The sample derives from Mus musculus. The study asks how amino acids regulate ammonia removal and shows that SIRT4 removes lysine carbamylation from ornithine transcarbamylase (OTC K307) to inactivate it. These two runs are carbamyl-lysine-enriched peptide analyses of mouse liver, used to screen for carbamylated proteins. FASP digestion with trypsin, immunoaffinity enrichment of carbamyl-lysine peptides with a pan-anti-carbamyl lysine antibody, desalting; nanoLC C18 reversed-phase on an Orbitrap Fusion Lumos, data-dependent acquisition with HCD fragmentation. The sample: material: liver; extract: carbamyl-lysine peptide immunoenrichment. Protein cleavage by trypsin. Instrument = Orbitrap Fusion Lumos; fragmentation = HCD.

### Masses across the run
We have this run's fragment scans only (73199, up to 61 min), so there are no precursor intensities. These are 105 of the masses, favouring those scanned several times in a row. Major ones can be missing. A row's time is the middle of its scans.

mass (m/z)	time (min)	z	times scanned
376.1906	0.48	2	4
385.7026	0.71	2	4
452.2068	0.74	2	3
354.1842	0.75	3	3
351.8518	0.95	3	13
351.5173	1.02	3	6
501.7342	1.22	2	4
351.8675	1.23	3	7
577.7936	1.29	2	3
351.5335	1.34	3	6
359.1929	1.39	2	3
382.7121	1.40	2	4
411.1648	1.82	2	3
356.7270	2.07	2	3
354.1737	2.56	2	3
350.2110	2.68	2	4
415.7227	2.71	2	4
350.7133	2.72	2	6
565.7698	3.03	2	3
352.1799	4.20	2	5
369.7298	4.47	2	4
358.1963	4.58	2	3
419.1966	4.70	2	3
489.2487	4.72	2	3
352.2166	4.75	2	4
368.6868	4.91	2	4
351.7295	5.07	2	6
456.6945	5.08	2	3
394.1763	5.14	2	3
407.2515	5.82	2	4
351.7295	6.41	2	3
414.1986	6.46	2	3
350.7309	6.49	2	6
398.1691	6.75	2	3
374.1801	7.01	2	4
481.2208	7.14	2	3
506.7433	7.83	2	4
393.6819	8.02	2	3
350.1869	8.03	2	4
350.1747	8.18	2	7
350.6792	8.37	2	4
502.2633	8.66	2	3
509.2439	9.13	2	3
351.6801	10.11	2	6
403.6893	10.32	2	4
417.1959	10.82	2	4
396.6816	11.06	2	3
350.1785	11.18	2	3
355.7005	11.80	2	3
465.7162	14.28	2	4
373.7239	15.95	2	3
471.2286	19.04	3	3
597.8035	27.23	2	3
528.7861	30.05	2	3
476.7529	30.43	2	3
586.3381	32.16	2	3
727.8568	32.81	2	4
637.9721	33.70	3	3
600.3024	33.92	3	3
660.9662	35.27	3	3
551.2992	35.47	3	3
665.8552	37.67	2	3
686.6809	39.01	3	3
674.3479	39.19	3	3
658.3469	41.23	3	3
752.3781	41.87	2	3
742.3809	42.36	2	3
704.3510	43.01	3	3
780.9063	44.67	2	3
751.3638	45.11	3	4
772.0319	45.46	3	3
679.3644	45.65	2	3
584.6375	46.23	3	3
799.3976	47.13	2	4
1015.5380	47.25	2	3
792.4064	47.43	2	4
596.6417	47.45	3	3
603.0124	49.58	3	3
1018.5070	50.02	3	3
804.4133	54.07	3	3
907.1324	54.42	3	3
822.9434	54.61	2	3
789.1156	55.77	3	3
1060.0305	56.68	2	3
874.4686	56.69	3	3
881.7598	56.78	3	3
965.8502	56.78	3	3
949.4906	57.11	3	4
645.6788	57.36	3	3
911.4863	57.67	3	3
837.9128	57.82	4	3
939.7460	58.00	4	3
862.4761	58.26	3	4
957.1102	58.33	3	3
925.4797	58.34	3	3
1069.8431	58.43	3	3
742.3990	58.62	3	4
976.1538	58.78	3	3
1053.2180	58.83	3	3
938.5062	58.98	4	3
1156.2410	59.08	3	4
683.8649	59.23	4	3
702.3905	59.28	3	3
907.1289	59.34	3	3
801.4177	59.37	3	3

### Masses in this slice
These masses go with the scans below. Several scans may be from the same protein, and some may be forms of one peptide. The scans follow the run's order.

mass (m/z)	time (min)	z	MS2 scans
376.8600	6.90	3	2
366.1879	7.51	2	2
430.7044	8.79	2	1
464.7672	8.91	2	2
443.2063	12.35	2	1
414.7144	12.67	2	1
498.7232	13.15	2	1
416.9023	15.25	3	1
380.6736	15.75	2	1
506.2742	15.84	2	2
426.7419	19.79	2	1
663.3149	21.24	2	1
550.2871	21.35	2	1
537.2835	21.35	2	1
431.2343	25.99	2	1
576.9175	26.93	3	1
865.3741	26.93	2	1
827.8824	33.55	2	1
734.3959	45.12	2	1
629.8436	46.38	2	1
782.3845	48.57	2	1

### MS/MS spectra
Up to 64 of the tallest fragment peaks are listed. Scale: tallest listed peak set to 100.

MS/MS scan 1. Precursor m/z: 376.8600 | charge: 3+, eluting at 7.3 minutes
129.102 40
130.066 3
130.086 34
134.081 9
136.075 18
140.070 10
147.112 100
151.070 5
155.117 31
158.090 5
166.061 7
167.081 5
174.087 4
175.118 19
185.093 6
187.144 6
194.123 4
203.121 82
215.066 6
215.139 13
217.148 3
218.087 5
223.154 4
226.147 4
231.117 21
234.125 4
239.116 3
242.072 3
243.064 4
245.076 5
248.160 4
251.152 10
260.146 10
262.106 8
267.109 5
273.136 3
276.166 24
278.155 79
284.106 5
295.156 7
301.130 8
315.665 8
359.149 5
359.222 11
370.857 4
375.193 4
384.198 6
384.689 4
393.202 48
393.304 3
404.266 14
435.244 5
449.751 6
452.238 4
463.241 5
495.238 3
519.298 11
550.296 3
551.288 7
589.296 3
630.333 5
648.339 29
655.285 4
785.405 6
Sequences that fit:
1. ETLHEDKTR (almost certain, 99%)
Interpreted peaks:
* 158.090 = y1-NH3+
* 175.118 = y1+
* 194.123 = y3-NH3++
* 260.146 = y4++
* 276.166 = y2+
* 315.665 = y5-H2O++
* 370.857 = p-H2O+++
* 384.198 = y6-H2O++
* 384.689 = y6-NH3++
* 393.202 = y6++
* 404.266 = y3+
* 449.751 = y7++
* 463.241 = b4-H2O+
* 519.298 = y4+
* 630.333 = y5-H2O+
* 648.339 = y5+
* 785.405 = y6+

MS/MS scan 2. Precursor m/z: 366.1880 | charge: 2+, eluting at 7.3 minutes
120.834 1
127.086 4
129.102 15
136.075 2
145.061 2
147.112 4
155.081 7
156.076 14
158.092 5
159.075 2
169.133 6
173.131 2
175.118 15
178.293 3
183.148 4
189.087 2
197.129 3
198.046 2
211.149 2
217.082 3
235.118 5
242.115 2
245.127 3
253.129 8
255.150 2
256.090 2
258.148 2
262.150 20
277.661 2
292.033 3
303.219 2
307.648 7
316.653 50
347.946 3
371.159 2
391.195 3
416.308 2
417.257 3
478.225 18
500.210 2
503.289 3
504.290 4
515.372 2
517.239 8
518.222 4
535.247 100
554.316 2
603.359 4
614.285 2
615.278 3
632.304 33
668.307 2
Sequences that fit:
1. VPGSESR (almost certain, 99%)
Interpreted peaks:
* 127.086 = internal PG-CO
* 145.061 = internal GS
* 155.081 = internal PG
* 158.092 = y1-NH3+
* 169.133 = a2+
* 175.118 = y1+
* 189.087 = internal SE-CO
* 197.129 = b2+
* 217.082 = internal SE
* 242.115 = internal PGS
* 245.127 = y2-NH3+
* 262.150 = y2+
* 307.648 = y6-H2O++
* 316.653 = y6++
* 371.159 = internal PGSE
* 391.195 = y3+
* 478.225 = y4+
* 517.239 = y5-H2O+
* 518.222 = y5-NH3+
* 535.247 = y5+
* 614.285 = y6-H2O+
* 615.278 = y6-NH3+
* 632.304 = y6+

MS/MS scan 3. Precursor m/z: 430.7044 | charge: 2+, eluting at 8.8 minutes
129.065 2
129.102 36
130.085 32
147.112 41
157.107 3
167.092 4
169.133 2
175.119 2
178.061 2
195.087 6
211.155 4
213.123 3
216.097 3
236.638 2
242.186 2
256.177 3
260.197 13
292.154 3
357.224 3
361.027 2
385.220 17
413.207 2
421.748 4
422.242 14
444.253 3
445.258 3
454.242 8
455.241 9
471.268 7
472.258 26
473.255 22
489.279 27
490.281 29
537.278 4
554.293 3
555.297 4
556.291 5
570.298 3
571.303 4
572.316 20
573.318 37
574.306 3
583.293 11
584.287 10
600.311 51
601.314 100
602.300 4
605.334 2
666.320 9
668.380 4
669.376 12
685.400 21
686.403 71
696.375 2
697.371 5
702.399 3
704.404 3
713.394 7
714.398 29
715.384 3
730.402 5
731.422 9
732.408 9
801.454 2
Sequences that fit:
1. GHEQSFR (more likely than not, 80%)
2. other (less likely, 20%)
Interpreted peaks:
* 157.107 = y1-H2O+
* 167.092 = a2+
* 175.119 = y1+
* 195.087 = b2+
* 537.278 = y4+
* 666.320 = y5+

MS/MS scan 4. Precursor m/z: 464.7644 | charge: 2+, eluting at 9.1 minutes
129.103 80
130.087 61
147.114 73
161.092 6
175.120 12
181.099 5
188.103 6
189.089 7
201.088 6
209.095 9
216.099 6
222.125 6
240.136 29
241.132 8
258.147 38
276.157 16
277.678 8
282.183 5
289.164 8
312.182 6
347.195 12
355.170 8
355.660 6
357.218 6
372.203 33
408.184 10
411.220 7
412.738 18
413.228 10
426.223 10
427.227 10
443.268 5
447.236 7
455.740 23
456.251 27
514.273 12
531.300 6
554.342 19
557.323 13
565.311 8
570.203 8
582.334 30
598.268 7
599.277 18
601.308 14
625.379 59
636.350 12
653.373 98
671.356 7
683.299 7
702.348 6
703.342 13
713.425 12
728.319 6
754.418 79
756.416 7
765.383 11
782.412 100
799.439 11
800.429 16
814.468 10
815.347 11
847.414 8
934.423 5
Sequences that fit:
1. NTRPLAEK (almost certain, 99%)
Interpreted peaks:
* 129.103 = y1-H2O+
* 130.087 = y1-NH3+
* 147.114 = y1+
* 188.103 = a2+
* 201.088 = internal AE
* 216.099 = b2+
* 222.125 = y4-NH3++
* 258.147 = y2-H2O+
* 276.157 = y2+
* 282.183 = internal PLA
* 347.195 = y3+
* 355.170 = b3-NH3+
* 357.218 = y6++
* 372.203 = b3+
* 456.251 = p-NH3++
* 554.342 = a5+
* 557.323 = y5+
* 565.311 = b5-NH3+
* 582.334 = b5+
* 625.379 = a6+
* 636.350 = b6-NH3+
* 653.373 = b6+
* 713.425 = y6+
* 754.418 = a7+
* 765.383 = b7-NH3+
* 782.412 = b7+
* 814.468 = y7+
Apparently also in the isolation window: EKVTSSGTSTTHR/3 at m/z 464.24, with y1+ 175.120, y3+ 413.228, y4+ 514.273, y5+ 601.308, y6+ 702.348

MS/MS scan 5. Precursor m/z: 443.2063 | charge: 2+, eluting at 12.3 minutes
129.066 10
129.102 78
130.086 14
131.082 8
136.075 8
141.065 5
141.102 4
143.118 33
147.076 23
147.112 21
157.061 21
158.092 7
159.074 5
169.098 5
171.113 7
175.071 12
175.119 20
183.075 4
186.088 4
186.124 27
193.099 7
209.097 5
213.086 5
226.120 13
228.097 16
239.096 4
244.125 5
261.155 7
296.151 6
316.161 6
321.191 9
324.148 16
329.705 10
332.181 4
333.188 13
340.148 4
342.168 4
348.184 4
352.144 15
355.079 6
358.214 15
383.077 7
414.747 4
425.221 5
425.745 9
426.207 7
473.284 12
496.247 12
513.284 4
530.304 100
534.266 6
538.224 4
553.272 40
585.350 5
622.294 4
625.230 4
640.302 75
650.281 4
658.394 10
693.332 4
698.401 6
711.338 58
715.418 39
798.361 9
Sequences that fit:
1. SSASGYGTR (almost certain, 99%)
Interpreted peaks:
* 136.075 = Imm-Y
* 147.076 = a2+
* 157.061 = b2-H2O+
* 158.092 = y1-NH3+
* 175.071 = b2+
* 175.119 = y1+
* 228.097 = b3-H2O+
* 316.161 = y3-NH3+
* 333.188 = y3+
* 496.247 = y4+
* 553.272 = y5+
* 622.294 = y6-H2O+
* 640.302 = y6+
* 693.332 = y7-H2O+
* 711.338 = y7+
* 798.361 = y8+

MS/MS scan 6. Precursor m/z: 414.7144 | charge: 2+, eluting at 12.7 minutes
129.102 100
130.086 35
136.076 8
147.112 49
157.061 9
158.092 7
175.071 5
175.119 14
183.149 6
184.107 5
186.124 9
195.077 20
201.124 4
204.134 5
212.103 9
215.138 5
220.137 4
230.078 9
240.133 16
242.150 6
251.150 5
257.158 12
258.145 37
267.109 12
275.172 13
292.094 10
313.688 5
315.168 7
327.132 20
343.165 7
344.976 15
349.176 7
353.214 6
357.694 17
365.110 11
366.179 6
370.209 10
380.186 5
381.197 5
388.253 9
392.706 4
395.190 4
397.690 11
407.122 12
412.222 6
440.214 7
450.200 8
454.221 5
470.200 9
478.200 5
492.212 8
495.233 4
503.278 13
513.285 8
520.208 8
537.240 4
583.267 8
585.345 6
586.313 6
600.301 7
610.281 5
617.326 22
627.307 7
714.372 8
Sequences that fit:
1. NPNDLQK (almost certain, 99%)
Interpreted peaks:
* 129.102 = y1-H2O+
* 130.086 = y1-NH3+
* 147.112 = y1+
* 184.107 = a2+
* 195.077 = b2-NH3+
* 212.103 = b2+
* 257.158 = y2-H2O+
* 258.145 = y2-NH3+
* 275.172 = y2+
* 327.132 = internal PND
* 349.176 = y6-NH3++
* 357.694 = y6++
* 388.253 = y3+
* 440.214 = internal PNDL
* 503.278 = y4+
* 537.240 = b5-NH3+
* 600.301 = y5-NH3+
* 617.326 = y5+
* 714.372 = y6+

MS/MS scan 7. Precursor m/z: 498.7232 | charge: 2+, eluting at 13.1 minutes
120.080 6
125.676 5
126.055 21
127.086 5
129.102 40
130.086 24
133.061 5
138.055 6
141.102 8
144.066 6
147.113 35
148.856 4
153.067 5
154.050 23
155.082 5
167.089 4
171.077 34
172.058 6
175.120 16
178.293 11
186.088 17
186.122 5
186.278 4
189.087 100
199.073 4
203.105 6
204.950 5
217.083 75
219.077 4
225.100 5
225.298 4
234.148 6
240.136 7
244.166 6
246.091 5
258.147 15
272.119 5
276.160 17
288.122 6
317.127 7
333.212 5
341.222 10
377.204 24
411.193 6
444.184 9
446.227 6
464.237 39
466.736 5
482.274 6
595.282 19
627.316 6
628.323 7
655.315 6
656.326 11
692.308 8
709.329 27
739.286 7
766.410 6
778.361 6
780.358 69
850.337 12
Sequences that fit:
1. SEANMSTEK (highly likely, 90%)
Interpreted peaks:
* 129.102 = y1-H2O+
* 130.086 = y1-NH3+
* 147.113 = y1+
* 186.088 = internal AN
* 189.087 = a2+
* 199.073 = b2-H2O+
* 217.083 = b2+
* 246.091 = internal NM
* 258.147 = y2-H2O+
* 276.160 = y2+
* 288.122 = b3+
* 377.204 = y3+
* 446.227 = y4-H2O+
* 464.237 = y4+
* 595.282 = y5+
* 692.308 = y6-NH3+
* 709.329 = y6+
* 780.358 = y7+
* 850.337 = b8+

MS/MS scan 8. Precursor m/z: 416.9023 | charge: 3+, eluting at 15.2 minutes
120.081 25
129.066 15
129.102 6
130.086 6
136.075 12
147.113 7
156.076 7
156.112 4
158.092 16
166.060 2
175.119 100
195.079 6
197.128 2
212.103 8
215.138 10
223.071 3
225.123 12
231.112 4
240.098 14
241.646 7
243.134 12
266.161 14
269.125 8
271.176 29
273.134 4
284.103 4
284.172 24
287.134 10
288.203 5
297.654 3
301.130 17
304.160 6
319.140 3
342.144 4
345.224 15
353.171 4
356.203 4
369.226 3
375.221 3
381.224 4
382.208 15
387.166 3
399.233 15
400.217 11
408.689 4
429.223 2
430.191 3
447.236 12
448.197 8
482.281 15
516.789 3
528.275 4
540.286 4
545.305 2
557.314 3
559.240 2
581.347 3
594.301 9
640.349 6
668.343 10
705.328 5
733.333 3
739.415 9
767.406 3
Sequences that fit:
1. AQRPSQVHGLR (almost certain, 99%)
Interpreted peaks:
* 158.092 = y1-NH3+
* 175.119 = y1+
* 241.646 = y4++
* 271.176 = y2-NH3+
* 288.203 = y2+
* 345.224 = y3+
* 356.203 = b3+
* 482.281 = y4+
* 516.789 = y9-NH3++
* 540.286 = b5+
* 581.347 = y5+
* 640.349 = a6+
* 668.343 = b6+
* 739.415 = a7+
* 767.406 = b7+

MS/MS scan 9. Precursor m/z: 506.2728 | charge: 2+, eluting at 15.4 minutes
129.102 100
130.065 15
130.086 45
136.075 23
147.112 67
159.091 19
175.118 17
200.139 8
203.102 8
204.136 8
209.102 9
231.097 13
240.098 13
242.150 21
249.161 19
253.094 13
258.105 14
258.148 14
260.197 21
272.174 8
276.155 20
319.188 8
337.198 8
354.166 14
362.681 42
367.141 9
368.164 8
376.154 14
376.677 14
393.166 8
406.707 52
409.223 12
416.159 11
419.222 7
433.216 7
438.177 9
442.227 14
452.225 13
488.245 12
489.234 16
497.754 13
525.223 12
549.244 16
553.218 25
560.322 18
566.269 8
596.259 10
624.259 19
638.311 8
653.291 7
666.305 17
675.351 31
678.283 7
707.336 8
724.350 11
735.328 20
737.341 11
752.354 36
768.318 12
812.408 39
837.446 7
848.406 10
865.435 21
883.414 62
Sequences that fit:
1. KAHDNWLK (almost certain, 99%)
Interpreted peaks:
* 129.102 = y1-H2O+
* 130.086 = y1-NH3+
* 147.112 = y1+
* 159.091 = Imm-W
* 200.139 = b2+
* 209.102 = internal AH
* 253.094 = internal HD
* 260.197 = y2+
* 319.188 = b3-H2O+
* 337.198 = b3+
* 368.164 = b6-NH3++
* 376.677 = b6++
* 406.707 = y6++
* 416.159 = internal DNW
* 433.216 = b7++
* 438.177 = internal AHDN
* 442.227 = y7++
* 452.225 = b4+
* 497.754 = p-NH3++
* 549.244 = b5-NH3+
* 553.218 = internal HDNW
* 560.322 = y4+
* 566.269 = b5+
* 675.351 = y5+
* 724.350 = a6+
* 735.328 = b6-NH3+
* 752.354 = b6+
* 812.408 = y6+
* 848.406 = b7-NH3+
* 865.435 = b7+

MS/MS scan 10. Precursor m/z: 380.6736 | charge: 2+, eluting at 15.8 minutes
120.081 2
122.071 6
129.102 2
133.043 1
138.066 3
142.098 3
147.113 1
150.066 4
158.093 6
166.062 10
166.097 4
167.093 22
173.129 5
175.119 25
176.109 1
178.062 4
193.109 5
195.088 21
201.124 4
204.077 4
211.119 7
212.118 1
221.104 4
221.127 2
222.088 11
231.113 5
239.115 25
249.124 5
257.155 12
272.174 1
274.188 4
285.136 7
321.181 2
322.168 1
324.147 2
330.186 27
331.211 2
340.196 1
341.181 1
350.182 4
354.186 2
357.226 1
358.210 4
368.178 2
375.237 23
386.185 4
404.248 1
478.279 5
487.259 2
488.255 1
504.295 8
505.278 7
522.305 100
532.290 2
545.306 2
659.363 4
Sequences that fit: unassigned

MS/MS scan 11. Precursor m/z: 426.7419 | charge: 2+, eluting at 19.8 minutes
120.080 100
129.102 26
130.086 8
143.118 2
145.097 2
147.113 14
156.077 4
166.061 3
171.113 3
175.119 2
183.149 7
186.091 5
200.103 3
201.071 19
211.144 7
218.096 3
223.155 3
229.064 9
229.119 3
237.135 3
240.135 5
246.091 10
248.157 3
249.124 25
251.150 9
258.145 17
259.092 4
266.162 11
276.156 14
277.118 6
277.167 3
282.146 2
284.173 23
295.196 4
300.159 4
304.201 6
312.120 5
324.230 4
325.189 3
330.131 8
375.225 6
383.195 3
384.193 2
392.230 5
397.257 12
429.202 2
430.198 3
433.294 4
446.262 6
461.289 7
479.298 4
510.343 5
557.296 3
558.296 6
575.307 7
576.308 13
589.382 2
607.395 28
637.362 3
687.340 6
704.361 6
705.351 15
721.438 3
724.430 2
Sequences that fit:
1. MNPIIHK (almost certain, 99%)
Interpreted peaks:
* 129.102 = y1-H2O+
* 130.086 = y1-NH3+
* 147.113 = y1+
* 218.096 = a2+
* 229.064 = b2-NH3+
* 246.091 = b2+
* 266.162 = y2-H2O+
* 284.173 = y2+
* 304.201 = y5++
* 324.230 = internal PII
* 325.189 = internal NPI
* 397.257 = y3+
* 461.289 = internal PIIH
* 510.343 = y4+
* 607.395 = y5+
* 721.438 = y6+

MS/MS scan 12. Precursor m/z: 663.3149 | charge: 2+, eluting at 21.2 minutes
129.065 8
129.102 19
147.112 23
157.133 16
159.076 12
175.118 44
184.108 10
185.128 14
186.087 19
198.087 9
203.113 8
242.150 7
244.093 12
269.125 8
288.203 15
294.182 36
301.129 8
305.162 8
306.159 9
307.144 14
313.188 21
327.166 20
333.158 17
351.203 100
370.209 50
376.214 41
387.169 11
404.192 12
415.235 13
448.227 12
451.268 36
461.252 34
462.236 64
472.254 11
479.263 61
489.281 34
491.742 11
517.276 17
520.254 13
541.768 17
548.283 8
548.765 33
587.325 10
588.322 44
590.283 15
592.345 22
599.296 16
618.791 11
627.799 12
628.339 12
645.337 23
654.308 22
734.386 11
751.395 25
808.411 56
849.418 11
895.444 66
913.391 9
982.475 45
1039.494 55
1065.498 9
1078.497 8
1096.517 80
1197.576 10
Sequences that fit:
1. AGTGGSSGYHYLR (almost certain, 99%)
Interpreted peaks:
* 129.065 = b2+
* 159.076 = internal GT
* 175.118 = y1+
* 269.125 = b4-H2O+
* 288.203 = y2+
* 301.129 = internal YH
* 448.227 = y7++
* 451.268 = y3+
* 491.742 = y8++
* 520.254 = y9++
* 548.765 = y10++
* 588.322 = y4+
* 590.283 = y11-H2O++
* 599.296 = y11++
* 618.791 = y12-H2O++
* 627.799 = y12++
* 654.308 = p-H2O++
* 751.395 = y5+
* 808.411 = y6+
* 895.444 = y7+
* 982.475 = y8+
* 1039.494 = y9+
* 1078.497 = y10-H2O+
* 1096.517 = y10+
* 1197.576 = y11+

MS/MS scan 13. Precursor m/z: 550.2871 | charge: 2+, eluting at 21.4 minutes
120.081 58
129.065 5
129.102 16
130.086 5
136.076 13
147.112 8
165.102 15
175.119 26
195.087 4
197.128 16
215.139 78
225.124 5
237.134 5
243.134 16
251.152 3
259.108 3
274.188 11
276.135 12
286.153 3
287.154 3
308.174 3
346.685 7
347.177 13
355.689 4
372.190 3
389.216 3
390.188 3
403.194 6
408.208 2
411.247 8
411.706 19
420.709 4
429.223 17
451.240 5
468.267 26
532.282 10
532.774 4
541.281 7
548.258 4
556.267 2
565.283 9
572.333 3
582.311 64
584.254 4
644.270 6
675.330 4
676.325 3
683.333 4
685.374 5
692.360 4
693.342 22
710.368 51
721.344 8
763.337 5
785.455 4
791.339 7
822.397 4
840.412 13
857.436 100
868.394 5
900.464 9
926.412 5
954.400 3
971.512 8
Sequences that fit:
1. EIFQNGHVR (almost certain, 99%)
Interpreted peaks:
* 120.081 = Imm-F
* 175.119 = y1+
* 195.087 = internal GH
* 215.139 = a2+
* 225.124 = b2-H2O+
* 237.134 = internal HV
* 243.134 = b2+
* 274.188 = y2+
* 276.135 = internal FQ
* 347.177 = y6-NH3++
* 355.689 = y6++
* 372.190 = b3-H2O+
* 389.216 = internal IFQ
* 411.247 = y3+
* 420.709 = y7-NH3++
* 429.223 = y7++
* 451.240 = y4-NH3+
* 468.267 = y4+
* 541.281 = p-H2O++
* 565.283 = y5-NH3+
* 582.311 = y5+
* 693.342 = y6-NH3+
* 710.368 = y6+
* 840.412 = y7-NH3+
* 857.436 = y7+

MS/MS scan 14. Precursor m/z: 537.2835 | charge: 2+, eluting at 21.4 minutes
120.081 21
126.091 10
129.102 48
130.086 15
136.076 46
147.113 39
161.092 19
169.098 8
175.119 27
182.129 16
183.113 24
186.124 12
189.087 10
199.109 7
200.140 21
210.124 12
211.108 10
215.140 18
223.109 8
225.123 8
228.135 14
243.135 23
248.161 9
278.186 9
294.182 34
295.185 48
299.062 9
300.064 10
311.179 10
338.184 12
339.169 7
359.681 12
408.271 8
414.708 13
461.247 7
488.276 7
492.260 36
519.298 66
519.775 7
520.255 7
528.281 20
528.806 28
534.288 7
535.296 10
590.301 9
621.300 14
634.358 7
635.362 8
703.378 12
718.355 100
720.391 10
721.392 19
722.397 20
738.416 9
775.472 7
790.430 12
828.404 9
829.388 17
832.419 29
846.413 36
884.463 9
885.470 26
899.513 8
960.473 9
Sequences that fit:
1. IQELEQSAR (highly likely, 90%)
Interpreted peaks:
* 175.119 = y1+
* 225.123 = b2-NH3+
* 461.247 = y4+
* 528.281 = p-H2O++
* 703.378 = y6+
* 828.404 = b7+
* 832.419 = y7+
* 960.473 = y8+

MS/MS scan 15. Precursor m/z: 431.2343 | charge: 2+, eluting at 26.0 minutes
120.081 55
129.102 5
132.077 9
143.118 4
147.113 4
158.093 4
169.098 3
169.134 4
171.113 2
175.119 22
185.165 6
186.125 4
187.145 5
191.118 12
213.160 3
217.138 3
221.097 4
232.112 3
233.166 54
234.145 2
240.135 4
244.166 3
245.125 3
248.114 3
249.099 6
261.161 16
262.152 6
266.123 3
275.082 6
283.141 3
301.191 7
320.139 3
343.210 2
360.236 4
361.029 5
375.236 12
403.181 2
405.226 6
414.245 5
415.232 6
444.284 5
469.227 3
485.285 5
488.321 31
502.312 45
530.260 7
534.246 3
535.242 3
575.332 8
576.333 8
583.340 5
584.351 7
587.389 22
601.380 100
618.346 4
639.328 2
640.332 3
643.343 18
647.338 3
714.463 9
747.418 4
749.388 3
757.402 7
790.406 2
Sequences that fit:
1. NC(+57.02)VLLSR (almost certain, 99%)
Interpreted peaks:
* 158.093 = y1-NH3+
* 175.119 = y1+
* 245.125 = y2-NH3+
* 262.152 = y2+
* 275.082 = b2+
* 375.236 = y3+
* 469.227 = b4-H2O+
* 488.321 = y4+
* 587.389 = y5+
* 747.418 = y6+

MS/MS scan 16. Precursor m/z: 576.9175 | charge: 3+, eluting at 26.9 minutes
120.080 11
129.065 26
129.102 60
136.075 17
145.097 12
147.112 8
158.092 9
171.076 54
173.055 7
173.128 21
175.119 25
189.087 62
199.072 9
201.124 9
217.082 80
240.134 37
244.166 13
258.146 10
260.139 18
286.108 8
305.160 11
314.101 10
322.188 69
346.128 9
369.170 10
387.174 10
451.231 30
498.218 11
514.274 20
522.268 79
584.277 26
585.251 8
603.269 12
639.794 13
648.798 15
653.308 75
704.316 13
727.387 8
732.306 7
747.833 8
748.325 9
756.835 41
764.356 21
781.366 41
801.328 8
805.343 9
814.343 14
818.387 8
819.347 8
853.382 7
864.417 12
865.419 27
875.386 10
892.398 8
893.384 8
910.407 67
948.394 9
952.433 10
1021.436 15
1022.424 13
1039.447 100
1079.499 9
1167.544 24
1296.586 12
Sequences that fit:
1. TDSEEKEEQMAEFR (almost certain, 99%)
Interpreted peaks:
* 120.080 = Imm-F
* 158.092 = y1-NH3+
* 175.119 = y1+
* 189.087 = a2+
* 199.072 = b2-H2O+
* 217.082 = b2+
* 240.134 = internal EK-H2O
* 258.146 = internal EK
* 305.160 = y2-NH3+
* 322.188 = y2+
* 451.231 = y3+
* 522.268 = y4+
* 584.277 = y9++
* 639.794 = y10-H2O++
* 648.798 = y10++
* 653.308 = y5+
* 704.316 = y11-H2O++
* 747.833 = y12-H2O++
* 748.325 = y12-NH3++
* 756.835 = y12++
* 781.366 = y6+
* 801.328 = b7-H2O+
* 805.343 = y13-H2O++
* 814.343 = y13++
* 892.398 = y7-H2O+
* 893.384 = y7-NH3+
* 910.407 = y7+
* 1021.436 = y8-H2O+
* 1022.424 = y8-NH3+
* 1039.447 = y8+
* 1167.544 = y9+
* 1296.586 = y10+

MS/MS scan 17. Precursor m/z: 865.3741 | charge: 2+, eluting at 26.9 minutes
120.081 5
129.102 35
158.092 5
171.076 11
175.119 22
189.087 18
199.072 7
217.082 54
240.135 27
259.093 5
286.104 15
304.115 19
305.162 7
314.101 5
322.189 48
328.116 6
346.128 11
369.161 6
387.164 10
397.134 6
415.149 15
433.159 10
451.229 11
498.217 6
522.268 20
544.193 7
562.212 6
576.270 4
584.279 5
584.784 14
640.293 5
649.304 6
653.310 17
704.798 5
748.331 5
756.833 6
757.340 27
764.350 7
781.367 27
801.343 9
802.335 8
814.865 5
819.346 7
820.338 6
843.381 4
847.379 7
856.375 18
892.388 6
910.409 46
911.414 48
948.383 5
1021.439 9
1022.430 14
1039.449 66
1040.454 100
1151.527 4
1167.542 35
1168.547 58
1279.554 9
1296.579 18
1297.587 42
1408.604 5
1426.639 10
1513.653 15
Sequences that fit:
1. TDSEEKEEQMAEFR isolated at M+1 (almost certain, 99%)
Interpreted peaks:
* 120.081 = Imm-F
* 158.092 = y1-NH3+
* 175.119 = y1+
* 189.087 = a2+
* 199.072 = b2-H2O+
* 217.082 = b2+
* 259.093 = internal EE
* 286.104 = b3-H2O+
* 304.115 = b3+
* 305.162 = y2-NH3+
* 322.189 = y2+
* 328.116 = internal SEE-H2O
* 346.128 = internal SEE
* 415.149 = b4-H2O+
* 433.159 = b4+
* 451.229 = y3+
* 522.268 = y4+
* 544.193 = b5-H2O+
* 584.279 = y9++
* 584.784 = y9++ 13C
* 640.293 = y10-NH3++
* 653.310 = y5+
* 704.798 = y11-NH3++
* 748.331 = y12-NH3++
* 756.833 = y12++
* 757.340 = y12++ 13C
* 764.350 = y6-NH3+
* 781.367 = y6+
* 819.346 = b7+
* 856.375 = p-NH3++
* 892.388 = y7-H2O+
* 910.409 = y7+
* 911.414 = y7+ 13C
* 948.383 = b8+
* 1021.439 = y8-H2O+
* 1022.430 = y8-NH3+
* 1039.449 = y8+
* 1040.454 = y8+ 13C
* 1167.542 = y9+
* 1168.547 = y9+ 13C
* 1279.554 = y10-NH3+
* 1296.579 = y10+
* 1297.587 = y10+ 13C
* 1408.604 = y11-NH3+

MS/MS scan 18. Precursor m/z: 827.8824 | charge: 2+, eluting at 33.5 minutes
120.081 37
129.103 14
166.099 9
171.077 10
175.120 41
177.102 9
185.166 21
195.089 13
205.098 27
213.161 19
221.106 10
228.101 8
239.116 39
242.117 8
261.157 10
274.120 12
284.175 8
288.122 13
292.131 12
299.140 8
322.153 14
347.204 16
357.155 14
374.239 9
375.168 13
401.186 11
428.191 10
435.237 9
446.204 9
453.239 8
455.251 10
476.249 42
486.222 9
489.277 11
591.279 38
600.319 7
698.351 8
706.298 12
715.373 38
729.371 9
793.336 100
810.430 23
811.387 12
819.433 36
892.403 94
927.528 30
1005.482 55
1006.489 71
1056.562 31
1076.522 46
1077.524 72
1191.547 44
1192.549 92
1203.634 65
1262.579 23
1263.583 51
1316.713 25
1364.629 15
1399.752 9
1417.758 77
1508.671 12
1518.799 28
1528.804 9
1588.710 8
Sequences that fit:
1. FGSTADALVSDDEATR (almost certain, 99%)
Interpreted peaks:
* 120.081 = Imm-F
* 175.120 = y1+
* 177.102 = a2+
* 205.098 = b2+
* 274.120 = b3-H2O+
* 288.122 = internal TAD
* 292.131 = b3+
* 347.204 = y3+
* 375.168 = b4-H2O+
* 446.204 = b5-H2O+
* 476.249 = y4+
* 591.279 = y5+
* 706.298 = y6+
* 793.336 = y7+
* 892.403 = y8+
* 1005.482 = y9+
* 1076.522 = y10+
* 1191.547 = y11+
* 1262.579 = y12+

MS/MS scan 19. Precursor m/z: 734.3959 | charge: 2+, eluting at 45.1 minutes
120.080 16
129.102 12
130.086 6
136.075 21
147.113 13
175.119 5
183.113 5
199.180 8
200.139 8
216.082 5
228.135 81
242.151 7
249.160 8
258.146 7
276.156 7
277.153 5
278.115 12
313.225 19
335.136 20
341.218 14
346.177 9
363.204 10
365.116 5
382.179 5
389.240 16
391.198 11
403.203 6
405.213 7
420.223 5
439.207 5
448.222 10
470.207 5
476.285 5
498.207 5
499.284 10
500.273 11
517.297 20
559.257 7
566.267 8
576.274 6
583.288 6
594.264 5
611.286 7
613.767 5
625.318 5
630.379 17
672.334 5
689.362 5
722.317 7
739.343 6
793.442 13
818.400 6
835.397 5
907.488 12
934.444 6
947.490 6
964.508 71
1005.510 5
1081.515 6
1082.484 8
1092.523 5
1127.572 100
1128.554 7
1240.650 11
Sequences that fit:
1. GGLIYGNYLQLEK (almost certain, 99%)
Interpreted peaks:
* 129.102 = y1-H2O+
* 130.086 = y1-NH3+
* 136.075 = Imm-Y
* 147.113 = y1+
* 200.139 = a3+
* 228.135 = b3+
* 242.151 = internal LQ
* 249.160 = internal IY-CO
* 258.146 = y2-H2O+
* 276.156 = y2+
* 277.153 = internal IY
* 278.115 = internal NY
* 313.225 = a4+
* 335.136 = internal YGN
* 341.218 = b4+
* 389.240 = y3+
* 391.198 = internal NYL
* 405.213 = internal YLQ
* 448.222 = internal IYGN
* 499.284 = y4-H2O+
* 500.273 = y4-NH3+
* 517.297 = y4+
* 630.379 = y5+
* 793.442 = y6+
* 907.488 = y7+
* 947.490 = y8-NH3+
* 964.508 = y8+
* 1127.572 = y9+
* 1240.650 = y10+

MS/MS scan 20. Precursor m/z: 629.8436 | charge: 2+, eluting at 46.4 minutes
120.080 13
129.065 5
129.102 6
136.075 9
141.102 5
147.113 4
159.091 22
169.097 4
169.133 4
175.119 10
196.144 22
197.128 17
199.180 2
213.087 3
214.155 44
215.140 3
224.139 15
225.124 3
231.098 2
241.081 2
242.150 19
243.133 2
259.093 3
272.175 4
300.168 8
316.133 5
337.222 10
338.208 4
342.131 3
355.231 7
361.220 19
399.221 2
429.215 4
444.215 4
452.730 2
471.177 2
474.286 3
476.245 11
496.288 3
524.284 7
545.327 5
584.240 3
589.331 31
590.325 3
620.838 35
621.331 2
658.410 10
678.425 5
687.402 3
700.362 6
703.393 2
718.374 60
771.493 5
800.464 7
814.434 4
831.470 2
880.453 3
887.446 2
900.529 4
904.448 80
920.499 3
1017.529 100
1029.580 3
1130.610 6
Sequences that fit:
1. QILWELDSVR (almost certain, 99%)
Interpreted peaks:
* 159.091 = Imm-W
* 175.119 = y1+
* 214.155 = a2+
* 215.140 = internal EL-CO
* 224.139 = b2-H2O+
* 225.124 = b2-NH3+
* 242.150 = b2+
* 243.133 = internal EL
* 272.175 = internal LW-CO
* 300.168 = internal LW
* 337.222 = b3-H2O+
* 338.208 = b3-NH3+
* 355.231 = b3+
* 361.220 = y3+
* 429.215 = internal LWE
* 444.215 = y7-NH3++
* 452.730 = y7++
* 476.245 = y4+
* 524.284 = b4-NH3+
* 589.331 = y5+
* 620.838 = p-H2O++
* 621.331 = p-NH3++
* 700.362 = y6-H2O+
* 718.374 = y6+
* 880.453 = b7-H2O+
* 904.448 = y7+
* 1017.529 = y8+
* 1130.610 = y9+
Apparently also in the isolation window: ETEEILADVLK/2 at m/z 630.34, with y1+ 147.113, b2+ 231.098, y5+ 545.327, y6+ 658.410, y7+ 771.493, y9+ 1029.580

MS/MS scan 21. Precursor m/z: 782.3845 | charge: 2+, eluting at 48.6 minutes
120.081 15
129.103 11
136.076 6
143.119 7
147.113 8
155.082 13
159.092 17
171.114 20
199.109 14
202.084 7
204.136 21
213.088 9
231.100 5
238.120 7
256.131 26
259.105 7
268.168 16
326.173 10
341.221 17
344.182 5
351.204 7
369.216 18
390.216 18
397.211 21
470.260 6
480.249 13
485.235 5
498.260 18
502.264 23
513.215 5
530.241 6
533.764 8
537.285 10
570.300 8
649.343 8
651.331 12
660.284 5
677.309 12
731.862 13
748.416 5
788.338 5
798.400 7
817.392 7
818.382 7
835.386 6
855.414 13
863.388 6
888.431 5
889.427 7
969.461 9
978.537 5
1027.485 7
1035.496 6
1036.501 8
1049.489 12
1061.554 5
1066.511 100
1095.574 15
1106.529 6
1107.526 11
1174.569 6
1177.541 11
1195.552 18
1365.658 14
Sequences that fit:
1. TPGLEPNGFNFWGK (almost certain, 99%)
Interpreted peaks:
* 120.081 = Imm-F
* 129.103 = y1-H2O+
* 147.113 = y1+
* 155.082 = internal PG
* 159.092 = Imm-W
* 171.114 = a2+
* 199.109 = b2+
* 204.136 = y2+
* 238.120 = b3-H2O+
* 256.131 = b3+
* 268.168 = internal PGL
* 341.221 = a4+
* 351.204 = b4-H2O+
* 369.216 = b4+
* 390.216 = y3+
* 397.211 = internal PGLE
* 470.260 = a5+
* 480.249 = b5-H2O+
* 485.235 = y8++
* 498.260 = b5+
* 530.241 = internal PNGFN
* 533.764 = y9++
* 537.285 = y4+
* 651.331 = y5+
* 677.309 = internal PNGFNF
* 731.862 = y13++
* 798.400 = y6+
* 855.414 = y7+
* 969.461 = y8+
* 1027.485 = b10+
* 1049.489 = y9-NH3+
* 1066.511 = y9+
* 1174.569 = b11+
* 1177.541 = y10-H2O+
* 1195.552 = y10+
* 1365.658 = y12+

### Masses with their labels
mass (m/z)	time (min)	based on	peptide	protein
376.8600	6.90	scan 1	ETLHEDKTR	Mia3
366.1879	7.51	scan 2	VPGSESR	Mia3
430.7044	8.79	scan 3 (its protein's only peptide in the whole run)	GHEQSFR (uncertain)	H2-Q7 (or a close relative), if the peptide is right (rests on one peptide)
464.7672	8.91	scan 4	NTRPLAEK	Ces1e
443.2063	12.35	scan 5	SSASGYGTR	Sltm
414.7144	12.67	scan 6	NPNDLQK	Mia3
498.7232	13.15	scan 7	SEANMSTEK	Sltm
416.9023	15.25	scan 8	AQRPSQVHGLR	Mia3
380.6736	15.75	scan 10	no label	-
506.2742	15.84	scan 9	KAHDNWLK	Mia3
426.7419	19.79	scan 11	MNPIIHK	Tdo2
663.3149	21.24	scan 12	AGTGGSSGYHYLR	Tdo2
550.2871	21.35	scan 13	EIFQNGHVR	Tdo2
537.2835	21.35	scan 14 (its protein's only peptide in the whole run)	IQELEQSAR	Bnip1 (rests on one peptide)
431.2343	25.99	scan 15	NC(+57.02)VLLSR	Sec24d
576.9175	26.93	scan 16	TDSEEKEEQMAEFR	Tdo2
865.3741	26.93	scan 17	TDSEEKEEQMAEFR isolated at M+1	Tdo2
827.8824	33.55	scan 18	FGSTADALVSDDEATR	Mia3
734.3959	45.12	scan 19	GGLIYGNYLQLEK	Tdo2
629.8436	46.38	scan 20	QILWELDSVR	Tdo2
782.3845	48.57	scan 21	TPGLEPNGFNFWGK	Tdo2

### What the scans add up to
- Scans 1, 2, 6, 8, 9 and 18: 6 peptides of Transport and Golgi organization protein 1 homolog (Mia3, Q8BI84). These scans cover residues 243-249, 281-296, 523-531, 800-810, 828-834 and 1624-1631 of its 1930 residues.
- Scans 5 and 7: 2 peptides of SAFB-like transcription modulator (Sltm, Q8CH25). These scans cover residues 882-890 and 919-927 of its 1031 residues.
- Scans 11, 12, 13, 16, 17, 19, 20 and 21: 7 peptides of Tryptophan 2,3-dioxygenase (Tdo2, P48776). These scans cover residues 38-50, 85-103, 212-225, 245-258, 340-352 and 381-387 of its 406 residues.